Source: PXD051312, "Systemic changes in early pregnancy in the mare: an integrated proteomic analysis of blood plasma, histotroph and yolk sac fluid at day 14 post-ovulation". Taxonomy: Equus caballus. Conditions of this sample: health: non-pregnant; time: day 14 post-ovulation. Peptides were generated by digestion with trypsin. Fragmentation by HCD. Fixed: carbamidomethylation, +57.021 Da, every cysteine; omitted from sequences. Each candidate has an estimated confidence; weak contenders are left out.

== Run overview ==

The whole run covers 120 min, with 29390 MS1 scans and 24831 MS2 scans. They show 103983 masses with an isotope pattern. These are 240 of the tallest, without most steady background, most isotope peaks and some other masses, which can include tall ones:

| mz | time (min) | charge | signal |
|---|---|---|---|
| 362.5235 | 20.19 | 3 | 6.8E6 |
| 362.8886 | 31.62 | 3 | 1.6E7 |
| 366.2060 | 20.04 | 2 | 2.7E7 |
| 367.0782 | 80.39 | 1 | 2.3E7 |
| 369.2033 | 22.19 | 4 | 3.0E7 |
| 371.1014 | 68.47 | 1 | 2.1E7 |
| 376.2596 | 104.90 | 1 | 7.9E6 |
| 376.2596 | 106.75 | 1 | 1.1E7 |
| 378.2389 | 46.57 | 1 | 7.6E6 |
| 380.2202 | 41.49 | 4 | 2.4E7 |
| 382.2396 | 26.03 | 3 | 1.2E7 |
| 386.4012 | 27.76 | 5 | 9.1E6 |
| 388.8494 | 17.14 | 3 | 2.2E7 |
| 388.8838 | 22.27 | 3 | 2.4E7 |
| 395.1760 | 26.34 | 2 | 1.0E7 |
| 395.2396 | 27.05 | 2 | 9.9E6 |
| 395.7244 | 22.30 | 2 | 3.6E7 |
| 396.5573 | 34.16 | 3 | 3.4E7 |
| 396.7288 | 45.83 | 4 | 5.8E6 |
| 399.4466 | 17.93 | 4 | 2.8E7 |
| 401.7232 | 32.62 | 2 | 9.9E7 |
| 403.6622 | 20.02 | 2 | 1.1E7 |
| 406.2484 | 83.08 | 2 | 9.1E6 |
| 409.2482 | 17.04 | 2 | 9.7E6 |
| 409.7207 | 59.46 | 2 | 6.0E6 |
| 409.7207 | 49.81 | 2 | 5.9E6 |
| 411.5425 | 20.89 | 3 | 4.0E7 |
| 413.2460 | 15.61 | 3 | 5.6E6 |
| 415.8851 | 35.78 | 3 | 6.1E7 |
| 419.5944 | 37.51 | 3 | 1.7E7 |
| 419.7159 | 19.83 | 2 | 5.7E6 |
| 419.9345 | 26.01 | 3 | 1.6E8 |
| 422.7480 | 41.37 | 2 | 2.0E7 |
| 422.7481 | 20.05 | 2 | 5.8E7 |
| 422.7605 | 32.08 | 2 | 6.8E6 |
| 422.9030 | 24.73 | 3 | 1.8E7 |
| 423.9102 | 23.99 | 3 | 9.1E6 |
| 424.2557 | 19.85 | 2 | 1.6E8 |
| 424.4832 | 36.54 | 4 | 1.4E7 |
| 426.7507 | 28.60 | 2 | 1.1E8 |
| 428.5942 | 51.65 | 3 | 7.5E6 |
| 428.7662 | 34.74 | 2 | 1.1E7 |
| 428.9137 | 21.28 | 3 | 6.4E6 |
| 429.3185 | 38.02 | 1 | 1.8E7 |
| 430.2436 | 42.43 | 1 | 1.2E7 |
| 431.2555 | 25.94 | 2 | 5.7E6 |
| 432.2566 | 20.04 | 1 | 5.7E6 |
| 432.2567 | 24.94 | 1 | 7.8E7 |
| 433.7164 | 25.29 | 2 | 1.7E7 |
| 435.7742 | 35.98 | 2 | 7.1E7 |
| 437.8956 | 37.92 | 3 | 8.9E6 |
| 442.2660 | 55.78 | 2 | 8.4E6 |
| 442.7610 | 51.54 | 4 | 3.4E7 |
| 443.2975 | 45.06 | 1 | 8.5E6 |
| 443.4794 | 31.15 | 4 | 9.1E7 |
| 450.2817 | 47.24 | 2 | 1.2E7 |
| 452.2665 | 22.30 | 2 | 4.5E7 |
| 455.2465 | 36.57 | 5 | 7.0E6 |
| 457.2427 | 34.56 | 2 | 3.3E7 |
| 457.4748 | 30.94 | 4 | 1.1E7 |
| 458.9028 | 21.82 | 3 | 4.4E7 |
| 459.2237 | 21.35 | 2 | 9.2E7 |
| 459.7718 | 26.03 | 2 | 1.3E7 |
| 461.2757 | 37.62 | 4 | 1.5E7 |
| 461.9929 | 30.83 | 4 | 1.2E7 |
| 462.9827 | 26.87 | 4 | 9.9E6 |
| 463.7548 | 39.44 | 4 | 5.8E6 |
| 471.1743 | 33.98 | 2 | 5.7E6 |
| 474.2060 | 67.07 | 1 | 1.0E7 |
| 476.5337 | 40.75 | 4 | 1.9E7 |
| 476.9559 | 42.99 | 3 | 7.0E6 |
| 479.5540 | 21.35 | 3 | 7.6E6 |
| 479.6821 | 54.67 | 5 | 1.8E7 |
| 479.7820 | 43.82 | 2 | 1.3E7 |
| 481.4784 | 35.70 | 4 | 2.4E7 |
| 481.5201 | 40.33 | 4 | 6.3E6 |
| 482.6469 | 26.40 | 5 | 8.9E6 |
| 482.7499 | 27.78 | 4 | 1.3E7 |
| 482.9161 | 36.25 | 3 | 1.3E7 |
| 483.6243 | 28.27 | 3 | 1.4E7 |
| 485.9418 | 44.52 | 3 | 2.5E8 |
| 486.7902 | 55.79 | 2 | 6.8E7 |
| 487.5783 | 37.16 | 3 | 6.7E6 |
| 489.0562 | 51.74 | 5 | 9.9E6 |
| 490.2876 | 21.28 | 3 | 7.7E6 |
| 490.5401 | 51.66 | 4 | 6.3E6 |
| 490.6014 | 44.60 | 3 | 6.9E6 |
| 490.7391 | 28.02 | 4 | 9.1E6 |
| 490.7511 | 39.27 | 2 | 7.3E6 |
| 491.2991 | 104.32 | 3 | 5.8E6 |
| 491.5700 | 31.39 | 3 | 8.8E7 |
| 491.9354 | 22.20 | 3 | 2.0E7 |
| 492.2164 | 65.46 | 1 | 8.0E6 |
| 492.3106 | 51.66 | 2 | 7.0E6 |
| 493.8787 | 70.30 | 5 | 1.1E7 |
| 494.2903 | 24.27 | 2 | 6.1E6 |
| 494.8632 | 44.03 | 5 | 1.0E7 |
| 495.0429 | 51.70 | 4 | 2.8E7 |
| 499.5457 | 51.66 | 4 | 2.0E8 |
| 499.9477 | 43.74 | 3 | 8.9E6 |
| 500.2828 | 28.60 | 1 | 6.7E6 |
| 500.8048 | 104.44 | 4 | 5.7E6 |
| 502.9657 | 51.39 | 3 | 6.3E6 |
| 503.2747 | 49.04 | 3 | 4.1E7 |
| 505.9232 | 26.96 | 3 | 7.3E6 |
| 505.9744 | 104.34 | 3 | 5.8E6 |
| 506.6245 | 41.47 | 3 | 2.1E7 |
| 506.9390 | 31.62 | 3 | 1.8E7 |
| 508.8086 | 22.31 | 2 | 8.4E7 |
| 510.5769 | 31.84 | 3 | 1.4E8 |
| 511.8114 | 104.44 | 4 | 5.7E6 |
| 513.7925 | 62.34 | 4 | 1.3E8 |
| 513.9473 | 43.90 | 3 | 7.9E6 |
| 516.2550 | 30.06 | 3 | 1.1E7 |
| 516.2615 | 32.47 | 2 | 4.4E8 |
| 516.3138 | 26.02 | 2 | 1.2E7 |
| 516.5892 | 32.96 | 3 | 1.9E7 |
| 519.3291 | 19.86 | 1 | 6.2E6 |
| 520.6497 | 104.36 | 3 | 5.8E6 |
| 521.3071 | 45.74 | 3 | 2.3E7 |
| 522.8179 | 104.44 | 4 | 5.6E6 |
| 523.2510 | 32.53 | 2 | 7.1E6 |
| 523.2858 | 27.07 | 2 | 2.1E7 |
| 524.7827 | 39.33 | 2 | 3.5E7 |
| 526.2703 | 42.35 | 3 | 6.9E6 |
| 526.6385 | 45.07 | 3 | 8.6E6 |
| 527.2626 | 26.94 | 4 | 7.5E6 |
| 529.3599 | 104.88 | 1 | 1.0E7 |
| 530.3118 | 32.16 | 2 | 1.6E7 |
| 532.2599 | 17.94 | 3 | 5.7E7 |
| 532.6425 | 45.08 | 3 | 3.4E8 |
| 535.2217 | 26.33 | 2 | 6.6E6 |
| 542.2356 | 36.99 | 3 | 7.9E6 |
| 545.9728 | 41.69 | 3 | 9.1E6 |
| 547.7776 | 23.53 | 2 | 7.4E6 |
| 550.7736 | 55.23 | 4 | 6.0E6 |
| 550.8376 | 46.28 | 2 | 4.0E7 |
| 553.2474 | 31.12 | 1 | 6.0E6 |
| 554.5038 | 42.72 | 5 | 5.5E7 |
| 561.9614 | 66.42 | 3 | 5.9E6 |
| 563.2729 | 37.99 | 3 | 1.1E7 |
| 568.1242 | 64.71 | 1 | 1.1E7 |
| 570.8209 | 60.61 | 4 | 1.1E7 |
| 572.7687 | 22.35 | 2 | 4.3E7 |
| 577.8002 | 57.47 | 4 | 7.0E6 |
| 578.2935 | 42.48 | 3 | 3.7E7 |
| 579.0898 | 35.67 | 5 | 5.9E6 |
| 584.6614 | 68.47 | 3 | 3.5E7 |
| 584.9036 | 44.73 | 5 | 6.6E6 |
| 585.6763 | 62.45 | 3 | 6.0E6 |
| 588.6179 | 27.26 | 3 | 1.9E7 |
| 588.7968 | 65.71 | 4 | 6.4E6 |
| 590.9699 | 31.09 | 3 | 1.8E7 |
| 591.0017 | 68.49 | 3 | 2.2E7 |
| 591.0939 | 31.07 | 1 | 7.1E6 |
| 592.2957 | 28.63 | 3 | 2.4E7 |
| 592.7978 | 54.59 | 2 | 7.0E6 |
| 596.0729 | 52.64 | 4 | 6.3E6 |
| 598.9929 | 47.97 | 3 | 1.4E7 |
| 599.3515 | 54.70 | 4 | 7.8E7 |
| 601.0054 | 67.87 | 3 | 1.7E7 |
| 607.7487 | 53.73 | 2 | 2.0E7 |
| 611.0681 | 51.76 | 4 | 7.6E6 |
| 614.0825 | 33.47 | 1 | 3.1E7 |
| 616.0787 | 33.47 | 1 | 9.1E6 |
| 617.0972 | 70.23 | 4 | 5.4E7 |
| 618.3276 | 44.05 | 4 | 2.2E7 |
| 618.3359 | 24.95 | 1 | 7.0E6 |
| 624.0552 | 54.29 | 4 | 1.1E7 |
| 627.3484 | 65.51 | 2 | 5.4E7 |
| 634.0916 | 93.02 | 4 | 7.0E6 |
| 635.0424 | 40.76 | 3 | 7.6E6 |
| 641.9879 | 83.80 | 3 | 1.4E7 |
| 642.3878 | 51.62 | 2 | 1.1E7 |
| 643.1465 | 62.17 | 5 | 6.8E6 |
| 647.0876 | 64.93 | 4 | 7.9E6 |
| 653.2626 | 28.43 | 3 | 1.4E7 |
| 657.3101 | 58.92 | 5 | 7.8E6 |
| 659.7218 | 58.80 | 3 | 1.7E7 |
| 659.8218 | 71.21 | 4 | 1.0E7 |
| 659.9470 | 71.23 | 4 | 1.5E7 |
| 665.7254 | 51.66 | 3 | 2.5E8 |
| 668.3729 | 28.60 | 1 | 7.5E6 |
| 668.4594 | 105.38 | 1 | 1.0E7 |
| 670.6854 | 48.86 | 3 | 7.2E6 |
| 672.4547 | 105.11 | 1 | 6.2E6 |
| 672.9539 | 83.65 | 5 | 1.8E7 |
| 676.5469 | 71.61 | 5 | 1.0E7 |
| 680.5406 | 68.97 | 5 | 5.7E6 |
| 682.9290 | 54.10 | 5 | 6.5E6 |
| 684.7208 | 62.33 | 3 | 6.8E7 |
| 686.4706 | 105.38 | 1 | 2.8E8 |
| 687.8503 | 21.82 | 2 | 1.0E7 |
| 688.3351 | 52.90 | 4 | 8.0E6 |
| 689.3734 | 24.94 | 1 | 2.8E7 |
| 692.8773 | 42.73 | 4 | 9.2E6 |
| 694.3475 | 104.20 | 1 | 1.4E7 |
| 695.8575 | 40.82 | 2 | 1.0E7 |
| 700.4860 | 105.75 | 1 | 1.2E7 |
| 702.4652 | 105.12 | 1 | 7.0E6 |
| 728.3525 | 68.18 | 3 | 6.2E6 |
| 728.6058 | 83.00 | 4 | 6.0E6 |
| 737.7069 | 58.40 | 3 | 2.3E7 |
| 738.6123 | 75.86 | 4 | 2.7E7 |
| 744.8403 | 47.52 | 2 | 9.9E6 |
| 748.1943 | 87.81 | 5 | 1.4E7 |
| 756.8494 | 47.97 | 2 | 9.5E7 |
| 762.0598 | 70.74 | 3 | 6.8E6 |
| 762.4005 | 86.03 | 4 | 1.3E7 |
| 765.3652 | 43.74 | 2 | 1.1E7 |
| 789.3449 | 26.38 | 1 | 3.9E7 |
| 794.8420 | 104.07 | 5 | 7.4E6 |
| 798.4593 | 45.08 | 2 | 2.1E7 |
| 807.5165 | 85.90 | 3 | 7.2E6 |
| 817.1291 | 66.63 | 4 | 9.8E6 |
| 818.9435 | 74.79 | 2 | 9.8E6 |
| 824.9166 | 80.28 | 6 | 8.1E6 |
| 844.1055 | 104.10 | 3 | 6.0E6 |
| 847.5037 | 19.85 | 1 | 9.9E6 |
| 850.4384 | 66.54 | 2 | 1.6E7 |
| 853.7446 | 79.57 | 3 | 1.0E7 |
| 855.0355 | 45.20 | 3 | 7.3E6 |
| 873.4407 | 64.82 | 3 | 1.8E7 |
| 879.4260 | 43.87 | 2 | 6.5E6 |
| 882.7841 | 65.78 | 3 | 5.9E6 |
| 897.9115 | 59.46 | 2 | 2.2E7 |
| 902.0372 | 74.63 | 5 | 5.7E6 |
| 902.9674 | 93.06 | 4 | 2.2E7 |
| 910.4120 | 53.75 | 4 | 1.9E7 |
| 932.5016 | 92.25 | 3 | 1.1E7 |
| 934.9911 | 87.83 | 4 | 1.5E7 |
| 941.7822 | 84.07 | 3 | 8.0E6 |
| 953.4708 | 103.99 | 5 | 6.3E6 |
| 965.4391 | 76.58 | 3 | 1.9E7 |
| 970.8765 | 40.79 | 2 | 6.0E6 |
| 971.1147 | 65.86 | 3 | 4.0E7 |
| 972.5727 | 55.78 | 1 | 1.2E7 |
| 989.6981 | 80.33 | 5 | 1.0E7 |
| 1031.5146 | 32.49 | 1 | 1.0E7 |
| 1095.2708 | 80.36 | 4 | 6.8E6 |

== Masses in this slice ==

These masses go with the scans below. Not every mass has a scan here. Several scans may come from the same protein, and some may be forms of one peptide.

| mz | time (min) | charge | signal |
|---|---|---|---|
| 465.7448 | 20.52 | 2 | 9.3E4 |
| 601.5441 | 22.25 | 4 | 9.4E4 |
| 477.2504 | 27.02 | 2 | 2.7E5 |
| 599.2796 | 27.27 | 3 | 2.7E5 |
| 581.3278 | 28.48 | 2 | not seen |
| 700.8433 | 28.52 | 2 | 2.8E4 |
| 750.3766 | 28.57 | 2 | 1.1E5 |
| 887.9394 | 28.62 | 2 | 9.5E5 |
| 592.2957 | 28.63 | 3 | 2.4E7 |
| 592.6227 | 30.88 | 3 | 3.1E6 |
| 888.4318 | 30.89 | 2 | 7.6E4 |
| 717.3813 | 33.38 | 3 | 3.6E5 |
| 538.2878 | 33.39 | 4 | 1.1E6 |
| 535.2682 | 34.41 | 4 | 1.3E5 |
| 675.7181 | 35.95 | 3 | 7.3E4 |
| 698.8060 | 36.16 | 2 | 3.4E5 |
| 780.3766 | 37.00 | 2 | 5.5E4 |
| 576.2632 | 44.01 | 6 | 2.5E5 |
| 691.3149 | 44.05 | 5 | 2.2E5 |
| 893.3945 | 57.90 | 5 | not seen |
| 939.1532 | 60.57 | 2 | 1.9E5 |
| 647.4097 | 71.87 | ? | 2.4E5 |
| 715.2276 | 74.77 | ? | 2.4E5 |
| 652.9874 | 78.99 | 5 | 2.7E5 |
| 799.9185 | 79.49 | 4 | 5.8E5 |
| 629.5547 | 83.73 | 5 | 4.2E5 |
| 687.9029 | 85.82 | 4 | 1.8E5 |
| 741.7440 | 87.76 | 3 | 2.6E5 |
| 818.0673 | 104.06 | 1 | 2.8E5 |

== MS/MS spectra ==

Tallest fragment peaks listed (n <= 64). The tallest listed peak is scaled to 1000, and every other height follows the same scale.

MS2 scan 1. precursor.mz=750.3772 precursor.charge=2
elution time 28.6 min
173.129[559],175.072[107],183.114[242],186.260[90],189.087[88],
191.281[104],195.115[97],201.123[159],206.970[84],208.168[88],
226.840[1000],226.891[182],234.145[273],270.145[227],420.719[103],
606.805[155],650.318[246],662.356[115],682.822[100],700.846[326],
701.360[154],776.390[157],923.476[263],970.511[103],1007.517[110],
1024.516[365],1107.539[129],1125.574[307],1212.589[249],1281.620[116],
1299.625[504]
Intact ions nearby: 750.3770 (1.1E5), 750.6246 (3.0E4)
Labelled peaks:
234.145  y2 +SK
662.356  y7
776.390  y8 +N
923.476  y9 +F
1024.516  y10 +T
1125.574  y11 +T
1212.589  y12 +S
606.805  y12^2
1299.625  y13 +S
650.318  y13^2
700.846  y14^2 +T
201.123  b2 +VT
1107.539  y11-H2O
1281.620  y13-H2O
183.114  b2-H2O
270.145  b3-H2O
173.129  a2
175.072  SS internal
189.087  TS internal
Peptide matches:
* VTSSTTFNRGGSASK, probability 0.99

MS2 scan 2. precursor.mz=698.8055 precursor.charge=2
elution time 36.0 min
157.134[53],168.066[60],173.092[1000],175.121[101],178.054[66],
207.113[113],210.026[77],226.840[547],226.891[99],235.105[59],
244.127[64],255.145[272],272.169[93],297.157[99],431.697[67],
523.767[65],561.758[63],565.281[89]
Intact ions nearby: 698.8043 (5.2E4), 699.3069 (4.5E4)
Labelled peaks:
173.092  y2 +GP
244.127  y3 +A
235.105  b2 +SF
565.281  b5 +KMA
431.697  b8-H2O^2
207.113  a2
Peptide matches:
* SFKMADEAGSEAGP, probability 0.75

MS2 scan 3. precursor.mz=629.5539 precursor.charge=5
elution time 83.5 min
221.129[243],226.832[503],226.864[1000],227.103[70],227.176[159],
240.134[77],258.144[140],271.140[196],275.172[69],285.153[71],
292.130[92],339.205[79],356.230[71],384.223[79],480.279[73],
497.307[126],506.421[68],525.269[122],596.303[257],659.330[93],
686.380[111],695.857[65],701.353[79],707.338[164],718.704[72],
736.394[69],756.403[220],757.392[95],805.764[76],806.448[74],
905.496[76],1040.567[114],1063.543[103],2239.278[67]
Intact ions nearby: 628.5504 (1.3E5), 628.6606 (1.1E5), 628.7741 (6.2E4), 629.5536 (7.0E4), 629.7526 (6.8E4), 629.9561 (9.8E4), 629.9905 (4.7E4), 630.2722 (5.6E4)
Labelled peaks:
275.172  y2 +QK
525.269  y4 +SY
596.303  y5 +A
1063.543  y9
227.176  b2 +LL
497.307  b5 +GNV
258.144  y2-NH3
707.338  y6-NH3
480.279  b5-NH3
271.140  GNV internal
384.223  LGNV internal
Peptide matches:
* LLGNVLVVVLARHFGKDFTPELQASYQK selected as M+1, probability 0.60

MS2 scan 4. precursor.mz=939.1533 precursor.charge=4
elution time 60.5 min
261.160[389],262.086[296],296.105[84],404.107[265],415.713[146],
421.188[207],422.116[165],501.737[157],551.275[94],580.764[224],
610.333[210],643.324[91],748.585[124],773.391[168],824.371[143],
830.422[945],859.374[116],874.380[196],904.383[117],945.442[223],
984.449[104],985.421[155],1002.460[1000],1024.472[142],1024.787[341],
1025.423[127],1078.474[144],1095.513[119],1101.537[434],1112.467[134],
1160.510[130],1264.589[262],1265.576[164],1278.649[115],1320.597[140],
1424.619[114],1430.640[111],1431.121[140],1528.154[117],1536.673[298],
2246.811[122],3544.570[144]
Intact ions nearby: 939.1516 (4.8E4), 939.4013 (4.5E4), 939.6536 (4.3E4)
Labelled peaks:
610.333  y5
773.391  y6 +Y
830.422  y7 +G
415.713  y7^2
945.442  y8 +D
1002.460  y9 +G
501.737  y9^2
1101.537  y10 +V
551.275  y10^2
1264.589  y11 +Y
1424.619  y12 +C
261.160  b2 +FI
421.188  b3 +C
984.449  y9-H2O
985.421  y9-NH3
262.086  CT internal
404.107  CTC-H2O internal
422.116  CTC internal
Peptide matches:
* FICTCPDGFQGRLCEIGSDDCYVGDGYSYRGK selected as M+1, probability 0.80
* FICTCPDGFQ[Deamidated]GRLCEIGSDDCYVGDGYSYRGK, probability 0.10

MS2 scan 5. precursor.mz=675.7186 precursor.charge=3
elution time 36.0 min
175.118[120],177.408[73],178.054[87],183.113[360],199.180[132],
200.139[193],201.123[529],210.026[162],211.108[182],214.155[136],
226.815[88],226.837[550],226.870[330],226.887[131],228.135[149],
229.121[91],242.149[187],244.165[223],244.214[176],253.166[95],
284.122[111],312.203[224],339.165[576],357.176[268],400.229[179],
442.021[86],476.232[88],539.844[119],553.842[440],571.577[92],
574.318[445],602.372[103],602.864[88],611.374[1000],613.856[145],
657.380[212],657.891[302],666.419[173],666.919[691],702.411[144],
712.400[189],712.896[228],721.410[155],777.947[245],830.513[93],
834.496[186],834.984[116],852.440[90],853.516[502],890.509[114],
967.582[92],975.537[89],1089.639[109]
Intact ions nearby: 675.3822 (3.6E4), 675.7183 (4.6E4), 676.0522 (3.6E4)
Labelled peaks:
574.318  y6
702.411  y7 +K
830.513  y8 +K
613.856  y12^2
657.380  y13^2 +S
721.410  y14^2 +Q
777.947  y15^2 +I
834.496  y16^2 +L
229.121  b2 +EV
357.176  b3 +Q
712.400  y14-H2O^2
712.896  y14-NH3^2
211.108  b2-H2O
339.165  b3-H2O
201.123  a2
Peptide matches:
* EVQLIQSGPELKKPGSSVK selected as M+1, probability 0.99

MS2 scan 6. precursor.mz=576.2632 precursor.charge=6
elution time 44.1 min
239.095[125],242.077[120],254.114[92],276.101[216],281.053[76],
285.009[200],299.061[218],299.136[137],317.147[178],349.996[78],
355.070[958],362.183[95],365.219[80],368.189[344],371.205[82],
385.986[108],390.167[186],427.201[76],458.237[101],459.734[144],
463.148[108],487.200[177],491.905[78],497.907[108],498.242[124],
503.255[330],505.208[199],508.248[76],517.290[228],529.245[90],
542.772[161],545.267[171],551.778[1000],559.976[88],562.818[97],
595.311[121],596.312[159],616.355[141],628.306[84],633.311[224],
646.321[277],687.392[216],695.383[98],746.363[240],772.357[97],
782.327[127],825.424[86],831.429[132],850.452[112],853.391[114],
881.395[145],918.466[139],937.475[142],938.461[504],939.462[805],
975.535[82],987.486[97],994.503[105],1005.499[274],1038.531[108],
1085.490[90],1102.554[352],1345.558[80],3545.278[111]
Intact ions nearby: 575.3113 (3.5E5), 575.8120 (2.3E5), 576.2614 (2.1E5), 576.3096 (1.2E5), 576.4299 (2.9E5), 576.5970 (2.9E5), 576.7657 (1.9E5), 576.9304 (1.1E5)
Labelled peaks:
371.205  y3 +HSK
458.237  y4 +S
545.267  y5 +S
646.321  y6 +T
831.429  y8 +GK
918.466  y9 +S
459.734  y9^2
1005.499  y10 +S
503.255  y10^2
1102.554  y11 +P
551.778  y11^2
368.189  y11^3
633.311  y12^2 +Y
746.363  y14^2 +PE
497.907  y14^3
317.147  b3 +TQS
505.208  b5 +MG
628.306  y6-H2O
987.486  y10-H2O
542.772  y11-H2O^2
299.136  b3-H2O
487.200  b5-H2O
276.101  SMG internal
390.167  PEY internal
498.242  y14^3 iso1
Peptide matches:
* TQSMGLGSDGFTDSHHFGVPEYPSSGKTSSHSK, probability 0.90

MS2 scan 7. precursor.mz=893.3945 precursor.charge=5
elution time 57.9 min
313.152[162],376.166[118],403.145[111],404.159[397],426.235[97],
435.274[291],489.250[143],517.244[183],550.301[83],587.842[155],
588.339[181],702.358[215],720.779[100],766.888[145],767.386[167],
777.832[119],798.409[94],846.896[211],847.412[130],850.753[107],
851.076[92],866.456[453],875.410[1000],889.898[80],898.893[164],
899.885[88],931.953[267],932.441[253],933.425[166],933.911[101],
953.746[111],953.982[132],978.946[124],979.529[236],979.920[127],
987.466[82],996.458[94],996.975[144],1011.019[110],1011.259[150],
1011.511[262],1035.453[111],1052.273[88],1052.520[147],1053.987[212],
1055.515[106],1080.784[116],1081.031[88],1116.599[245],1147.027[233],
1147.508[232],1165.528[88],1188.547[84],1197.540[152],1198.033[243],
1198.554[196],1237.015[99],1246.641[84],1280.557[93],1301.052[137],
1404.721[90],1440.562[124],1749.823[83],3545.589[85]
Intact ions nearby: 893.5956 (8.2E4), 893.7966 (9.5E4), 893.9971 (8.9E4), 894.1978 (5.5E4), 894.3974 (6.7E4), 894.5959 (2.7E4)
Labelled peaks:
435.274  y3 +FLR
550.301  y4 +D
866.456  y7 +GMK
979.529  y8 +L
1116.599  y9 +H
702.358  y12^2 +GTE
766.888  y13^2 +E
846.896  y14^2 +C
1749.823  y15 +G
875.410  y15^2
931.953  y16^2 +I
996.458  y17^2 +E
1053.987  y18^2 +D
1147.027  y20^2 +GE
1197.540  y21^2 +T
404.159  b4
517.244  b5 +I
898.893  b16^2
1035.453  b18^2 +CI
1301.052  b23^2
987.466  y17-H2O^2
1188.547  y21-H2O^2
889.898  b16-H2O^2
376.166  a4
489.250  a5
403.145  TGED internal
767.386  y13^2 iso1
1198.033  y21^2 iso1
Peptide matches:
* SGVCIPNQHKCDGEVDCITGEDEIGCEGTEHLGMKDFLR, probability 0.90

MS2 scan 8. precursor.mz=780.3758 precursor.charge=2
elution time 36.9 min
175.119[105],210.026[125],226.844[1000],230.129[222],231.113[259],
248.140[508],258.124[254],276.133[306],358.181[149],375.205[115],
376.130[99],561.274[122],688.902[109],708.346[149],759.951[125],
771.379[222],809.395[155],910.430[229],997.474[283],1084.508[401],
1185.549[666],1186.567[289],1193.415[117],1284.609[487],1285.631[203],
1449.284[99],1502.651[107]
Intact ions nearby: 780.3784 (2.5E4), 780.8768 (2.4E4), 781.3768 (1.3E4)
Labelled peaks:
561.274  y6
708.346  y7 +F
809.395  y8 +T
910.430  y9 +T
997.474  y10 +S
1084.508  y11 +S
1185.549  y12 +T
1284.609  y13 +V
276.133  b2 +QF
375.205  b3 +V
258.124  b2-H2O
358.181  b3-NH3
248.140  a2
771.379  prec-H2O^2
Peptide matches:
* QFVTSSTTFNRGGSA, probability 0.99

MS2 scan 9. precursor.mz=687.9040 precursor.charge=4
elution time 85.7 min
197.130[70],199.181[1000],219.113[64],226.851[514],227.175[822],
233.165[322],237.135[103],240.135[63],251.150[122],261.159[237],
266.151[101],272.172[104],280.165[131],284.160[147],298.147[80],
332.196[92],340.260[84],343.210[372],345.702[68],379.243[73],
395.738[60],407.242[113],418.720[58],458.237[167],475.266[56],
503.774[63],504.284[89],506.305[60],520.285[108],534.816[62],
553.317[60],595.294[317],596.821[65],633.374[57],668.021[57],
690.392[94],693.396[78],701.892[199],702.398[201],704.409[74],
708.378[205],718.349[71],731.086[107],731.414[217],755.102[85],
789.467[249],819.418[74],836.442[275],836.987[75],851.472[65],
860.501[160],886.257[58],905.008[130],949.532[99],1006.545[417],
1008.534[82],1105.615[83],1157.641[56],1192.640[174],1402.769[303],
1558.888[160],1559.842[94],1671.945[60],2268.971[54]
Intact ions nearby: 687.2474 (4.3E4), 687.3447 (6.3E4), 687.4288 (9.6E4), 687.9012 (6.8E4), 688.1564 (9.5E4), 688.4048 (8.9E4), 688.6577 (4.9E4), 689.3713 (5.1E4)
Labelled peaks:
272.172  y2 +PR
343.210  y3 +A
458.237  y4 +D
595.294  y5 +H
298.147  y5^2
708.378  y6 +L
836.442  y7 +Q
418.720  y7^2
949.532  y8 +L
475.266  y8^2
1006.545  y9 +G
503.774  y9^2
1105.615  y10 +V
553.317  y10^2
1192.640  y11 +S
596.821  y11^2
1402.769  y13 +PL
701.892  y13^2
1558.888  y15 +GV
520.285  y15^3
1671.945  y16 +L
905.008  y17^2 +H
731.086  y21^3
227.175  b2 +LL
340.260  b3 +L
819.418  y7-NH3
199.181  a2
197.130  VP internal
219.113  FA internal
233.165  LF-CO internal
237.135  VH internal
251.150  HL internal
261.159  LF internal
266.151  PSV-H2O internal
284.160  PSV internal
332.196  LFA internal
407.242  VHLG internal
633.374  PSVVHL internal
702.398  y13^2 iso1
Peptide matches:
* LLLFAPSVVHLGVPLSVGLQLHDAPR, probability 0.99

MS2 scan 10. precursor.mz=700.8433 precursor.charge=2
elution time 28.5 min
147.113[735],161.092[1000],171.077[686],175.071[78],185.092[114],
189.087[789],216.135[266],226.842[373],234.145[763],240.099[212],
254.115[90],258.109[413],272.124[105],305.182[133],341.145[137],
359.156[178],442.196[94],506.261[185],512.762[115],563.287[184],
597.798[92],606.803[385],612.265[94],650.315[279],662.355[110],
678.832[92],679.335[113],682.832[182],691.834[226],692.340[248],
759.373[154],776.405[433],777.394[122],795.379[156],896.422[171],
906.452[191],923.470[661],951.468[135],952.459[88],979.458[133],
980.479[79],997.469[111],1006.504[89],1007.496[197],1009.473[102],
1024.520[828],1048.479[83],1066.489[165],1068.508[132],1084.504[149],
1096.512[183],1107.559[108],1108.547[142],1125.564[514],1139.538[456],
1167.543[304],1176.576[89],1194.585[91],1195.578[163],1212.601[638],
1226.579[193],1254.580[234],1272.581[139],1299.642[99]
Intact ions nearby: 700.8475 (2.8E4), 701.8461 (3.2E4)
Compared with scan 1, this peptide measures about 99.07 Da lighter. Recurring here: scan 1's y8, y9, y10, y11, y12, y12^2, y13 and y13^2.
Labelled peaks:
147.113  y1 +K
234.145  y2 +S
305.182  y3 +A
506.261  y6 +GGS
662.355  y7 +R
776.405  y8 +N
923.470  y9 +F
1024.520  y10 +T
512.762  y10^2
1125.564  y11 +T
563.287  y11^2
1212.601  y12 +S
606.803  y12^2
1299.642  y13 +S
650.315  y13^2
189.087  b2 +TS
952.459  b9
1009.473  b10 +G
1096.512  b11 +S
1167.543  b12 +A
1254.580  b13 +S
216.135  y2-H2O
759.373  y8-NH3
906.452  y9-NH3
1006.504  y10-H2O
1007.496  y10-NH3
1107.559  y11-H2O
1108.547  y11-NH3
1194.585  y12-H2O
1195.578  y12-NH3
597.798  y12-H2O^2
171.077  b2-H2O
258.109  b3-H2O
359.156  b4-H2O
161.092  a2
1068.508  a11
1139.538  a12
1226.579  a13
691.834  prec-H2O^2
692.340  prec-NH3^2
175.071  SS internal
Peptide matches:
* TSSTTFNRGGSASK, probability 0.99

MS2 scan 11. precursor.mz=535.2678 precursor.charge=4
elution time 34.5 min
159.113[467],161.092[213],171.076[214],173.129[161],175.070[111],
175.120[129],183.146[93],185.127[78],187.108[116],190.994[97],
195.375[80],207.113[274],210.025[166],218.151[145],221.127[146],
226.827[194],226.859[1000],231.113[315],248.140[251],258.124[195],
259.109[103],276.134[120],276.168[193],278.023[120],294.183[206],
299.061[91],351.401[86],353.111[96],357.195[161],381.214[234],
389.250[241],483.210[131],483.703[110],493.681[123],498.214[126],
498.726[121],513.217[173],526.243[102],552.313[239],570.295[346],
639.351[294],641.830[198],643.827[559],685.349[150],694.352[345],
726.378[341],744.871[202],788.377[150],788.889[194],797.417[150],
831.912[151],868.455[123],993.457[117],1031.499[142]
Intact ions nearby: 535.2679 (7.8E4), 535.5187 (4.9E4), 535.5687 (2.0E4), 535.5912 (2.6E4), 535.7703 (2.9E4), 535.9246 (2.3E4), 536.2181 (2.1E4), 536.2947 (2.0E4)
Labelled peaks:
294.183  y2 +FK
381.214  y3 +S
868.455  y9
570.295  y11^2 +N[Deamidated]R
643.827  y12^2 +F
694.352  y13^2 +T
744.871  y14^2 +T
831.912  y16^2 +SS
276.134  b2 +QF
685.349  y13-H2O^2
258.124  b2-H2O
259.109  b2-NH3
357.195  b3-H2O
248.140  a2
Peptide matches:
* QFVTSSTTFN[Deamidated]RGGSASKSFK, probability 0.95

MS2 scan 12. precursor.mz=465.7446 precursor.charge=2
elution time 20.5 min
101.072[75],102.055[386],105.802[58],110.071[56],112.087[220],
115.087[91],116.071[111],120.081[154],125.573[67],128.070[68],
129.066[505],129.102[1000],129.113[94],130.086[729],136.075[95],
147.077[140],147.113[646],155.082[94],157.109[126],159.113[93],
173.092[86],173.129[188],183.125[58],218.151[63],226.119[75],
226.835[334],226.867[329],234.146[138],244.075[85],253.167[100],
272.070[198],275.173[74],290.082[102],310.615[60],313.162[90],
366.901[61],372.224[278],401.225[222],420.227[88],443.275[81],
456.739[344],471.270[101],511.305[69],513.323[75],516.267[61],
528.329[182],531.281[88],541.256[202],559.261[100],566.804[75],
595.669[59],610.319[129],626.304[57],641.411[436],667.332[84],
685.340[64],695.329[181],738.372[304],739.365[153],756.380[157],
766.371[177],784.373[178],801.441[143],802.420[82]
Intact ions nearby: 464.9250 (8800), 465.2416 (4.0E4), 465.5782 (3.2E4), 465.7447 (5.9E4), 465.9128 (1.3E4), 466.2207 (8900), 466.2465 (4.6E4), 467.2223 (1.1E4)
Labelled peaks:
147.113  y1 +K
218.151  y2 +A
275.173  y3 +G
372.224  y4 +P
528.329  y5 +R
641.411  y6 +L
801.441  y7 +C
401.225  y7^2
290.082  b2 +EC
559.261  b4 +LR
784.373  b7 +PGA
129.102  y1-H2O
130.086  y1-NH3
511.305  y5-NH3
272.070  b2-H2O
541.256  b4-H2O
695.329  b6-H2O
766.371  b7-H2O
102.055  a1
756.380  a7
456.739  prec-H2O^2
101.072  GA-CO internal
129.066  GA internal
155.082  PG internal
226.119  PGA internal
112.087  imm. R-NH3
129.113  imm. R
Peptide matches:
* ECLRPGAK, probability 0.99

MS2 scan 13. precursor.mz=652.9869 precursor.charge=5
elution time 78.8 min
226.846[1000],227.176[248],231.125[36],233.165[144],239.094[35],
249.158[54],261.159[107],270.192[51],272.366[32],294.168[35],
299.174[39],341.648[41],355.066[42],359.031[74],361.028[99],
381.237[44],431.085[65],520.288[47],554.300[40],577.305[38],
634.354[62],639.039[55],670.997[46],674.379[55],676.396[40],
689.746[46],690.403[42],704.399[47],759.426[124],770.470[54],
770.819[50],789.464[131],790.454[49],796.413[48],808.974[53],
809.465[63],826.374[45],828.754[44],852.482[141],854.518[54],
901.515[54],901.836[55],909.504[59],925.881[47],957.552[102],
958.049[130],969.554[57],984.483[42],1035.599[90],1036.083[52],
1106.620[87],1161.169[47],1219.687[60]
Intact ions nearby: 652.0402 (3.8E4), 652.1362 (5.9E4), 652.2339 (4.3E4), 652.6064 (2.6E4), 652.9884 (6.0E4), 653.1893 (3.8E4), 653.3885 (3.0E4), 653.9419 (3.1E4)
Labelled peaks:
854.518  y8
969.554  y9 +D
1106.620  y10 +H
1219.687  y11 +L
674.379  y12^2 +Q
759.426  y14^2 +GL
808.974  y15^2 +V
852.482  y16^2 +S
957.552  y18^2 +PL
1035.599  y20^2 +GV
901.515  y26^3
227.176  b2 +LL
299.174  GLQ internal
520.288  PSVVH internal
958.049  y18^2 iso1
Peptide matches:
* LLLFAPSVVHLGVPLSVGLQLHDAPRGQVVK selected as M+1, probability 0.90

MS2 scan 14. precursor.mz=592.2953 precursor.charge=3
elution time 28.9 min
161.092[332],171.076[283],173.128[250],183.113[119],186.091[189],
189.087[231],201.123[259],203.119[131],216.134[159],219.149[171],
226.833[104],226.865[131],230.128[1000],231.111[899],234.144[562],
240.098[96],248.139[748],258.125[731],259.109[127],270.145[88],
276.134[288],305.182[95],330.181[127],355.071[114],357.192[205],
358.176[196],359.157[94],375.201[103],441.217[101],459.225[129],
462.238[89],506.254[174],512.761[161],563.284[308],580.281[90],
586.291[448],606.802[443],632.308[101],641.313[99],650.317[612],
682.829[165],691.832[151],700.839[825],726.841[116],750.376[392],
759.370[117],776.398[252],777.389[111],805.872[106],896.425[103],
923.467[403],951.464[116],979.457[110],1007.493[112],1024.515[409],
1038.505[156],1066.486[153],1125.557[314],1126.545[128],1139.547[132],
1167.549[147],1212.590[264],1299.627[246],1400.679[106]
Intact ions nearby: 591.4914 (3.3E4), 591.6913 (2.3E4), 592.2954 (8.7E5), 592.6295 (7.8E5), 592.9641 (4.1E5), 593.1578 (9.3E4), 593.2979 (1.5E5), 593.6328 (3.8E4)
Relative to scan 8, the neutral mass is about 215.13 Da heavier. The peaks in common include scan 8's b2 and b3. Moved by the same mass: that scan's y6 to 776.398 (y8 here), y7 to 923.467 (y9 here), y8 to 1024.515 (y10 here), y9 to 1125.557 (y11 here), y10 to 1212.590 (y12 here).
Labelled peaks:
234.144  y2 +SK
305.182  y3 +A
506.254  y6 +GGS
776.398  y8 +NR
923.467  y9 +F
462.238  y9^2
1024.515  y10 +T
512.761  y10^2
1125.557  y11 +T
1212.590  y12 +S
606.802  y12^2
1299.627  y13 +S
1400.679  y14 +T
700.839  y14^2
750.376  y15^2 +V
276.134  b2 +QF
375.201  b3 +V
563.284  b5 +TS
650.317  b6 +S
216.134  y2-H2O
759.370  y8-NH3
1007.493  y10-NH3
641.313  y13-H2O^2
691.832  y14-H2O^2
258.125  b2-H2O
259.109  b2-NH3
357.192  b3-H2O
358.176  b3-NH3
459.225  b4-NH3
632.308  b6-H2O
726.841  b14-H2O^2
805.872  b16-H2O^2
248.139  a2
586.291  prec-H2O^3
161.092  TS-CO internal
171.076  TS-H2O internal
173.128  VT-CO internal
183.113  VT-H2O internal
189.087  TS internal
201.123  VT internal
Peptide matches:
* QFVTSSTTFNRGGSASK, probability 0.99

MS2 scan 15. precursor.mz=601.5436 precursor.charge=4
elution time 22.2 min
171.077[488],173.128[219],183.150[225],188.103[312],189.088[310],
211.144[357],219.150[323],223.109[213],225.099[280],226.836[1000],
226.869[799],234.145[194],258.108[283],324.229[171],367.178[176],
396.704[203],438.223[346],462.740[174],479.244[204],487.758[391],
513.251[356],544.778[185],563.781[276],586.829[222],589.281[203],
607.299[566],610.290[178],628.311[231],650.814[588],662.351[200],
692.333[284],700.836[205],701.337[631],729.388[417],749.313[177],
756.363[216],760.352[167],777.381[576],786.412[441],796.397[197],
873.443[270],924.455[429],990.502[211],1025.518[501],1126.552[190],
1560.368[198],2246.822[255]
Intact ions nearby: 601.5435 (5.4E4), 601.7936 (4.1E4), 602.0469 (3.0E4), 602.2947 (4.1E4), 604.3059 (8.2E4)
Relative to scan 10, this peptide measures about 1002.47 Da heavier. The peaks in common include scan 10's b2, y2 and y7.
Labelled peaks:
234.145  y2 +SK
662.351  y7
777.381  y8 +N[Deamidated]
924.455  y9 +F
1025.518  y10 +T
513.251  y10^2
1126.552  y11 +T
563.781  y11^2
607.299  y12^2 +S
650.814  y13^2 +S
701.337  y14^2 +T
189.088  b2 +TS
628.311  b6
756.363  b7 +Q
760.352  y8-NH3
692.333  y14-H2O^2
171.077  b2-H2O
258.108  b3-H2O
610.290  b6-H2O
225.099  SH internal
Peptide matches:
* TSSHSKQFVTSSTTFN[Deamidated]RGGSASK, probability 0.95

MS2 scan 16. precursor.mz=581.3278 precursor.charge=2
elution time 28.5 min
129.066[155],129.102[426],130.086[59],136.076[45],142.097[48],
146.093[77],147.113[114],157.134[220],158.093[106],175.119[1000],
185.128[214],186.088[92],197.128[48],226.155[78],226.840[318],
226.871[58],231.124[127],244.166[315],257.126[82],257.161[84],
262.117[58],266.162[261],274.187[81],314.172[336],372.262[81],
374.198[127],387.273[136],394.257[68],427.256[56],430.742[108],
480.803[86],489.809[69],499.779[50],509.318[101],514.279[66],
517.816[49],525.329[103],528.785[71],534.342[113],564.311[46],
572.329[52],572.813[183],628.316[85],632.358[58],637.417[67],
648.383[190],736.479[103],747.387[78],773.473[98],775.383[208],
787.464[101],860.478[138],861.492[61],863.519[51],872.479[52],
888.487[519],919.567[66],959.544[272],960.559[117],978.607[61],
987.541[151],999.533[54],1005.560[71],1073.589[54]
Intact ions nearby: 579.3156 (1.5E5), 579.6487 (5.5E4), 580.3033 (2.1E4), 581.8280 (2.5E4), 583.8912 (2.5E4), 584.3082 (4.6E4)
Labelled peaks:
175.119  y1 +R
274.187  y2 +V
387.273  y3 +L
534.342  y4 +F
648.383  y5 +N
129.066  b2 +AG
257.126  b3 +Q
514.279  b5 +TR
628.316  b6 +N
775.383  b7 +F
987.541  b9 +LV
158.093  y1-NH3
257.161  y2-NH3
787.464  y6-NH3
1073.589  y9-NH3
747.387  a7
959.544  a9
572.329  prec-H2O^2
572.813  prec-NH3^2
Peptide matches:
* AGQTRNFLVR, probability 0.99

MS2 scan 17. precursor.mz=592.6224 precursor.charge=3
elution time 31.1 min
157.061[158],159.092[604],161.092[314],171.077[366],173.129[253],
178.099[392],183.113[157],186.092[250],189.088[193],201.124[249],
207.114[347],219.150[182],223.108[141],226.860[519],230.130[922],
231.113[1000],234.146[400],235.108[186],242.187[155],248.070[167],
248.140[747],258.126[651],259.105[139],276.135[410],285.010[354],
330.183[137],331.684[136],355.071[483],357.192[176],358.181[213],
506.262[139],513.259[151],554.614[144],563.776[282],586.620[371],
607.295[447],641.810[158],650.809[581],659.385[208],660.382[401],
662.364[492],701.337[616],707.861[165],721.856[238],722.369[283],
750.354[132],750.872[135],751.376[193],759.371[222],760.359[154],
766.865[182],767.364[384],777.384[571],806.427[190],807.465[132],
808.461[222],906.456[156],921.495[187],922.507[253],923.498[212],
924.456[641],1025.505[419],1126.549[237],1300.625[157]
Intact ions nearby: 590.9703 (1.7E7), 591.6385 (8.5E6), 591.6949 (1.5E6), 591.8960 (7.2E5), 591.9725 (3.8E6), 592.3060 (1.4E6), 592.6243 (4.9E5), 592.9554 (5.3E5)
Compared with scan 14, this peptide measures about 0.98 Da heavier. The peaks in common include scan 14's b2, y2 and y6. Moved by the same mass, divided by the ion's charge: scan 14's y8 to 777.384, y9 to 924.456, y10 to 1025.505, y10^2 to 513.259, y11 to 1126.549.
Labelled peaks:
234.146  y2 +SK
506.262  y6
662.364  y7 +R
331.684  y7^2
777.384  y8 +N[Deamidated]
924.456  y9 +F
1025.505  y10 +T
513.259  y10^2
1126.549  y11 +T
563.776  y11^2
607.295  y12^2 +S
1300.625  y13 +S
650.809  y13^2
701.337  y14^2 +T
750.872  y15^2 +V
276.135  b2 +QF
751.376  b7
759.371  y8-H2O
760.359  y8-NH3
906.456  y9-H2O
641.810  y13-H2O^2
258.126  b2-H2O
259.105  b2-NH3
357.192  b3-H2O
358.181  b3-NH3
248.140  a2
586.620  prec-H2O^3
161.092  TS-CO internal
171.077  TS-H2O internal
173.129  VT-CO internal
183.113  VT-H2O internal
189.088  TS internal
201.124  VT internal
Peptide matches:
* QFVTSSTTFN[Deamidated]RGGSASK, probability 0.99

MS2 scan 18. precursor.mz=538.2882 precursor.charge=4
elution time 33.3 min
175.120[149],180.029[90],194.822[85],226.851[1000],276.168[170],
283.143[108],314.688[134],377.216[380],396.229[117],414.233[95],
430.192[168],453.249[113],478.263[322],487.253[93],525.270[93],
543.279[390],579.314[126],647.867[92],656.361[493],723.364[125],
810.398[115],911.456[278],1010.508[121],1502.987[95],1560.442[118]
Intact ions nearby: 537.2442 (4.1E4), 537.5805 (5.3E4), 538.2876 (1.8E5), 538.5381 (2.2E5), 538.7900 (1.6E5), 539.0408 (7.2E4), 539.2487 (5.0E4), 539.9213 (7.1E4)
Labelled peaks:
175.120  y1 +R
276.168  y2 +T
377.216  y3 +T
478.263  y4 +T
579.314  y5 +T
723.364  y7 +GS
810.398  y8 +S
911.456  y9 +T
1010.508  y10 +V
430.192  b4
543.279  b5 +L
656.361  b6 +L
283.143  b3-H2O
525.270  b5-H2O
414.233  GEKV internal
Peptide matches:
* GDKELLIGGEKVTSGSTTTTR, probability 0.99

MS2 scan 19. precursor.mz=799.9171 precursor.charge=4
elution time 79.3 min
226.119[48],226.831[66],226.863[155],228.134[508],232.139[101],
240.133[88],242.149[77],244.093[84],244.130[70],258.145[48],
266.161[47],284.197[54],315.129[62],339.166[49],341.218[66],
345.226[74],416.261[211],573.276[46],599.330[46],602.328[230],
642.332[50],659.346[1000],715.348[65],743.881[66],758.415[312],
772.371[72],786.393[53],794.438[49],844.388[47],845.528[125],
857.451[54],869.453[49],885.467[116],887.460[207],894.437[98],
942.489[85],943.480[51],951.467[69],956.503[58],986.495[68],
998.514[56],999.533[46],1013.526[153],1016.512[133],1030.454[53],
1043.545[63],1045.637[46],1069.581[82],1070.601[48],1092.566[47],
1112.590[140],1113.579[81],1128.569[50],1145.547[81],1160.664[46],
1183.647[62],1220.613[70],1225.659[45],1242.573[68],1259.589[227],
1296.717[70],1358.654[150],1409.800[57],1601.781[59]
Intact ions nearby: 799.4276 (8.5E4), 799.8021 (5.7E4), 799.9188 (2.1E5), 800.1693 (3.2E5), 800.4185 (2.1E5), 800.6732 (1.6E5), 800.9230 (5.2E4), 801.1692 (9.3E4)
Labelled peaks:
232.139  y2 +GR
345.226  y3 +L
416.261  y4 +A
602.328  y6 +GE
659.346  y7 +G
758.415  y8 +V
887.460  y9 +E
1016.512  y10 +E
1145.547  y11 +E
573.276  y11^2
1259.589  y12 +N
1358.654  y13 +V
743.881  y14^2 +K
1601.781  y15 +D
894.437  y16^2 +W
986.495  y18^2 +AL
1092.566  y20^2 +VL
228.134  b2 +VQ
341.218  b3 +L
942.489  b9
1013.526  b10 +A
1112.590  b11 +V
1225.659  b12 +L
1296.717  b13 +A
1409.800  b14 +L
951.467  b27^3
869.453  y9-H2O
1242.573  y12-NH3
240.133  EK-H2O internal
242.149  QL internal
244.093  NE internal
244.130  DK internal
258.145  EK internal
284.197  AVL internal
315.129  GGEA internal
Peptide matches:
* VQLSGEEKAAVLALWDKVNEEEVGGEALGR, probability 0.99

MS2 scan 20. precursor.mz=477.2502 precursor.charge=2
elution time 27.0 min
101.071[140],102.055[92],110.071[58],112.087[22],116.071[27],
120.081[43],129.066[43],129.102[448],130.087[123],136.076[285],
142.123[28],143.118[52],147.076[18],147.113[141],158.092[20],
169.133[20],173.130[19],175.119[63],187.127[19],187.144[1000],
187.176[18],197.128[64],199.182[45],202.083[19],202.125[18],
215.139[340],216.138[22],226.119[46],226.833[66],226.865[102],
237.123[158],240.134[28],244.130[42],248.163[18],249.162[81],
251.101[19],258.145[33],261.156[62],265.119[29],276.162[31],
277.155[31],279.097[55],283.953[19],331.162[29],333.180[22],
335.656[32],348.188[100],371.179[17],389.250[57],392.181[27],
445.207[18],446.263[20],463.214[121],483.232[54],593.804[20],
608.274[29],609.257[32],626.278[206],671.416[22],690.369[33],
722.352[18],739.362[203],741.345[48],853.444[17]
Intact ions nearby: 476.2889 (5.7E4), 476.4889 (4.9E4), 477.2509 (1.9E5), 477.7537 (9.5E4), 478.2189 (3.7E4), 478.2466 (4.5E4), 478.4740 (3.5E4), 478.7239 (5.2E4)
Labelled peaks:
147.113  y1 +K
261.156  y2 +N
463.214  y4 +SN[Deamidated]
626.278  y5 +Y
739.362  y6 +I
215.139  b2 +TL
129.102  y1-H2O
130.087  y1-NH3
244.130  y2-NH3
445.207  y4-H2O
608.274  y5-H2O
609.257  y5-NH3
197.128  b2-H2O
187.144  a2
249.162  IY-CO internal
251.101  YS internal
277.155  IY internal
136.076  imm. Y
Peptide matches:
* TLIYSN[Deamidated]NK, probability 0.90

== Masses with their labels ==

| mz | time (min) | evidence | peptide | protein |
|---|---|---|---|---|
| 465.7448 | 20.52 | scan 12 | ECLRPGAK | CFI |
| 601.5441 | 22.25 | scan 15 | TSSHSKQFVTSSTTFN[Deamidated]RGGSASK | FGA |
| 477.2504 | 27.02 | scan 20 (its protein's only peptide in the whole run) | TLIYSN[Deamidated]NK | IGL (rests on one peptide) |
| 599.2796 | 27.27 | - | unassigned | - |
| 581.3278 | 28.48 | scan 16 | AGQTRNFLVR | C4a anaphylatoxin (A0A9L0R7H5) |
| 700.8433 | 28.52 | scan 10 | TSSTTFNRGGSASK | FGA |
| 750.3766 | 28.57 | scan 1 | VTSSTTFNRGGSASK | FGA |
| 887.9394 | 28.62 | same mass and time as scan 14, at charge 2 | QFVTSSTTFNRGGSASK | FGA |
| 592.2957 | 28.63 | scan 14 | QFVTSSTTFNRGGSASK | FGA |
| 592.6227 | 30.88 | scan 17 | QFVTSSTTFN[Deamidated]RGGSASK | FGA |
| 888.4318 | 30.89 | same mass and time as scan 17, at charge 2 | QFVTSSTTFN[Deamidated]RGGSASK | FGA |
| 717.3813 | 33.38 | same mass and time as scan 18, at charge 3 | GDKELLIGGEKVTSGSTTTTR | FGA |
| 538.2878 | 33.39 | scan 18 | GDKELLIGGEKVTSGSTTTTR | FGA |
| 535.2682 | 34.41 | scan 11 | QFVTSSTTFN[Deamidated]RGGSASKSFK | FGA |
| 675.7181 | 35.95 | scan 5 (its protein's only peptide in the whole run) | EVQLIQSGPELKKPGSSVK selected as M+1 | Ig-like domain-containing protein (A0A3Q2H306) (rests on one peptide) |
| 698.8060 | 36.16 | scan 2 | SFKMADEAGSEAGP (uncertain) | FGA, if the peptide is right |
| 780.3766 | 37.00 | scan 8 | QFVTSSTTFNRGGSA | FGA |
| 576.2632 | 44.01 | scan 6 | TQSMGLGSDGFTDSHHFGVPEYPSSGKTSSHSK | FGA |
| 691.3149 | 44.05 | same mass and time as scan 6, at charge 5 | TQSMGLGSDGFTDSHHFGVPEYPSSGKTSSHSK | FGA |
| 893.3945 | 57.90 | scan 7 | SGVCIPNQHKCDGEVDCITGEDEIGCEGTEHLGMKDFLR | CFI |
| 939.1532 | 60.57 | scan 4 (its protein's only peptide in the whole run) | FICTCPDGFQGRLCEIGSDDCYVGDGYSYRGK selected as M+1 (uncertain) | HABP2 (rests on one peptide) |
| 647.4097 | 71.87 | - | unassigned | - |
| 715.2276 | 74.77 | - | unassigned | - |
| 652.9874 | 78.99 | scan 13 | LLLFAPSVVHLGVPLSVGLQLHDAPRGQVVK selected as M+1 | C4a anaphylatoxin (A0A9L0R7H5) |
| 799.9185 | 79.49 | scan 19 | VQLSGEEKAAVLALWDKVNEEEVGGEALGR | HBB (or a close relative) |
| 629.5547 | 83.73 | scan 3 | LLGNVLVVVLARHFGKDFTPELQASYQK selected as M+1 (uncertain) | HBB (or a close relative), if the peptide is right |
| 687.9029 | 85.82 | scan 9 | LLLFAPSVVHLGVPLSVGLQLHDAPR | C4a anaphylatoxin (A0A9L0R7H5) |
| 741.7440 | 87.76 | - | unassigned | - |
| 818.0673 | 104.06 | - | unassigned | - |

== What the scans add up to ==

- Scans 1, 6, 8, 10, 11, 14, 15, 17 and 18: 8 peptides of Fibrinogen alpha chain (FGA, A0A3Q2HTG2). These scans cover residues 544-564 and 636-688 of its 733 residues. Scan 2 may belong here too.
- Scans 7 and 12: 2 peptides of Complement factor I (CFI, A0A9L0RE17). These scans cover residues 152-159 and 327-365 of its 671 residues.
- Scans 9, 13 and 16: 3 peptides of C4a anaphylatoxin (LOC100059239, A0A9L0R7H5). These scans cover residues 23-53 and 1661-1670 of its 1744 residues.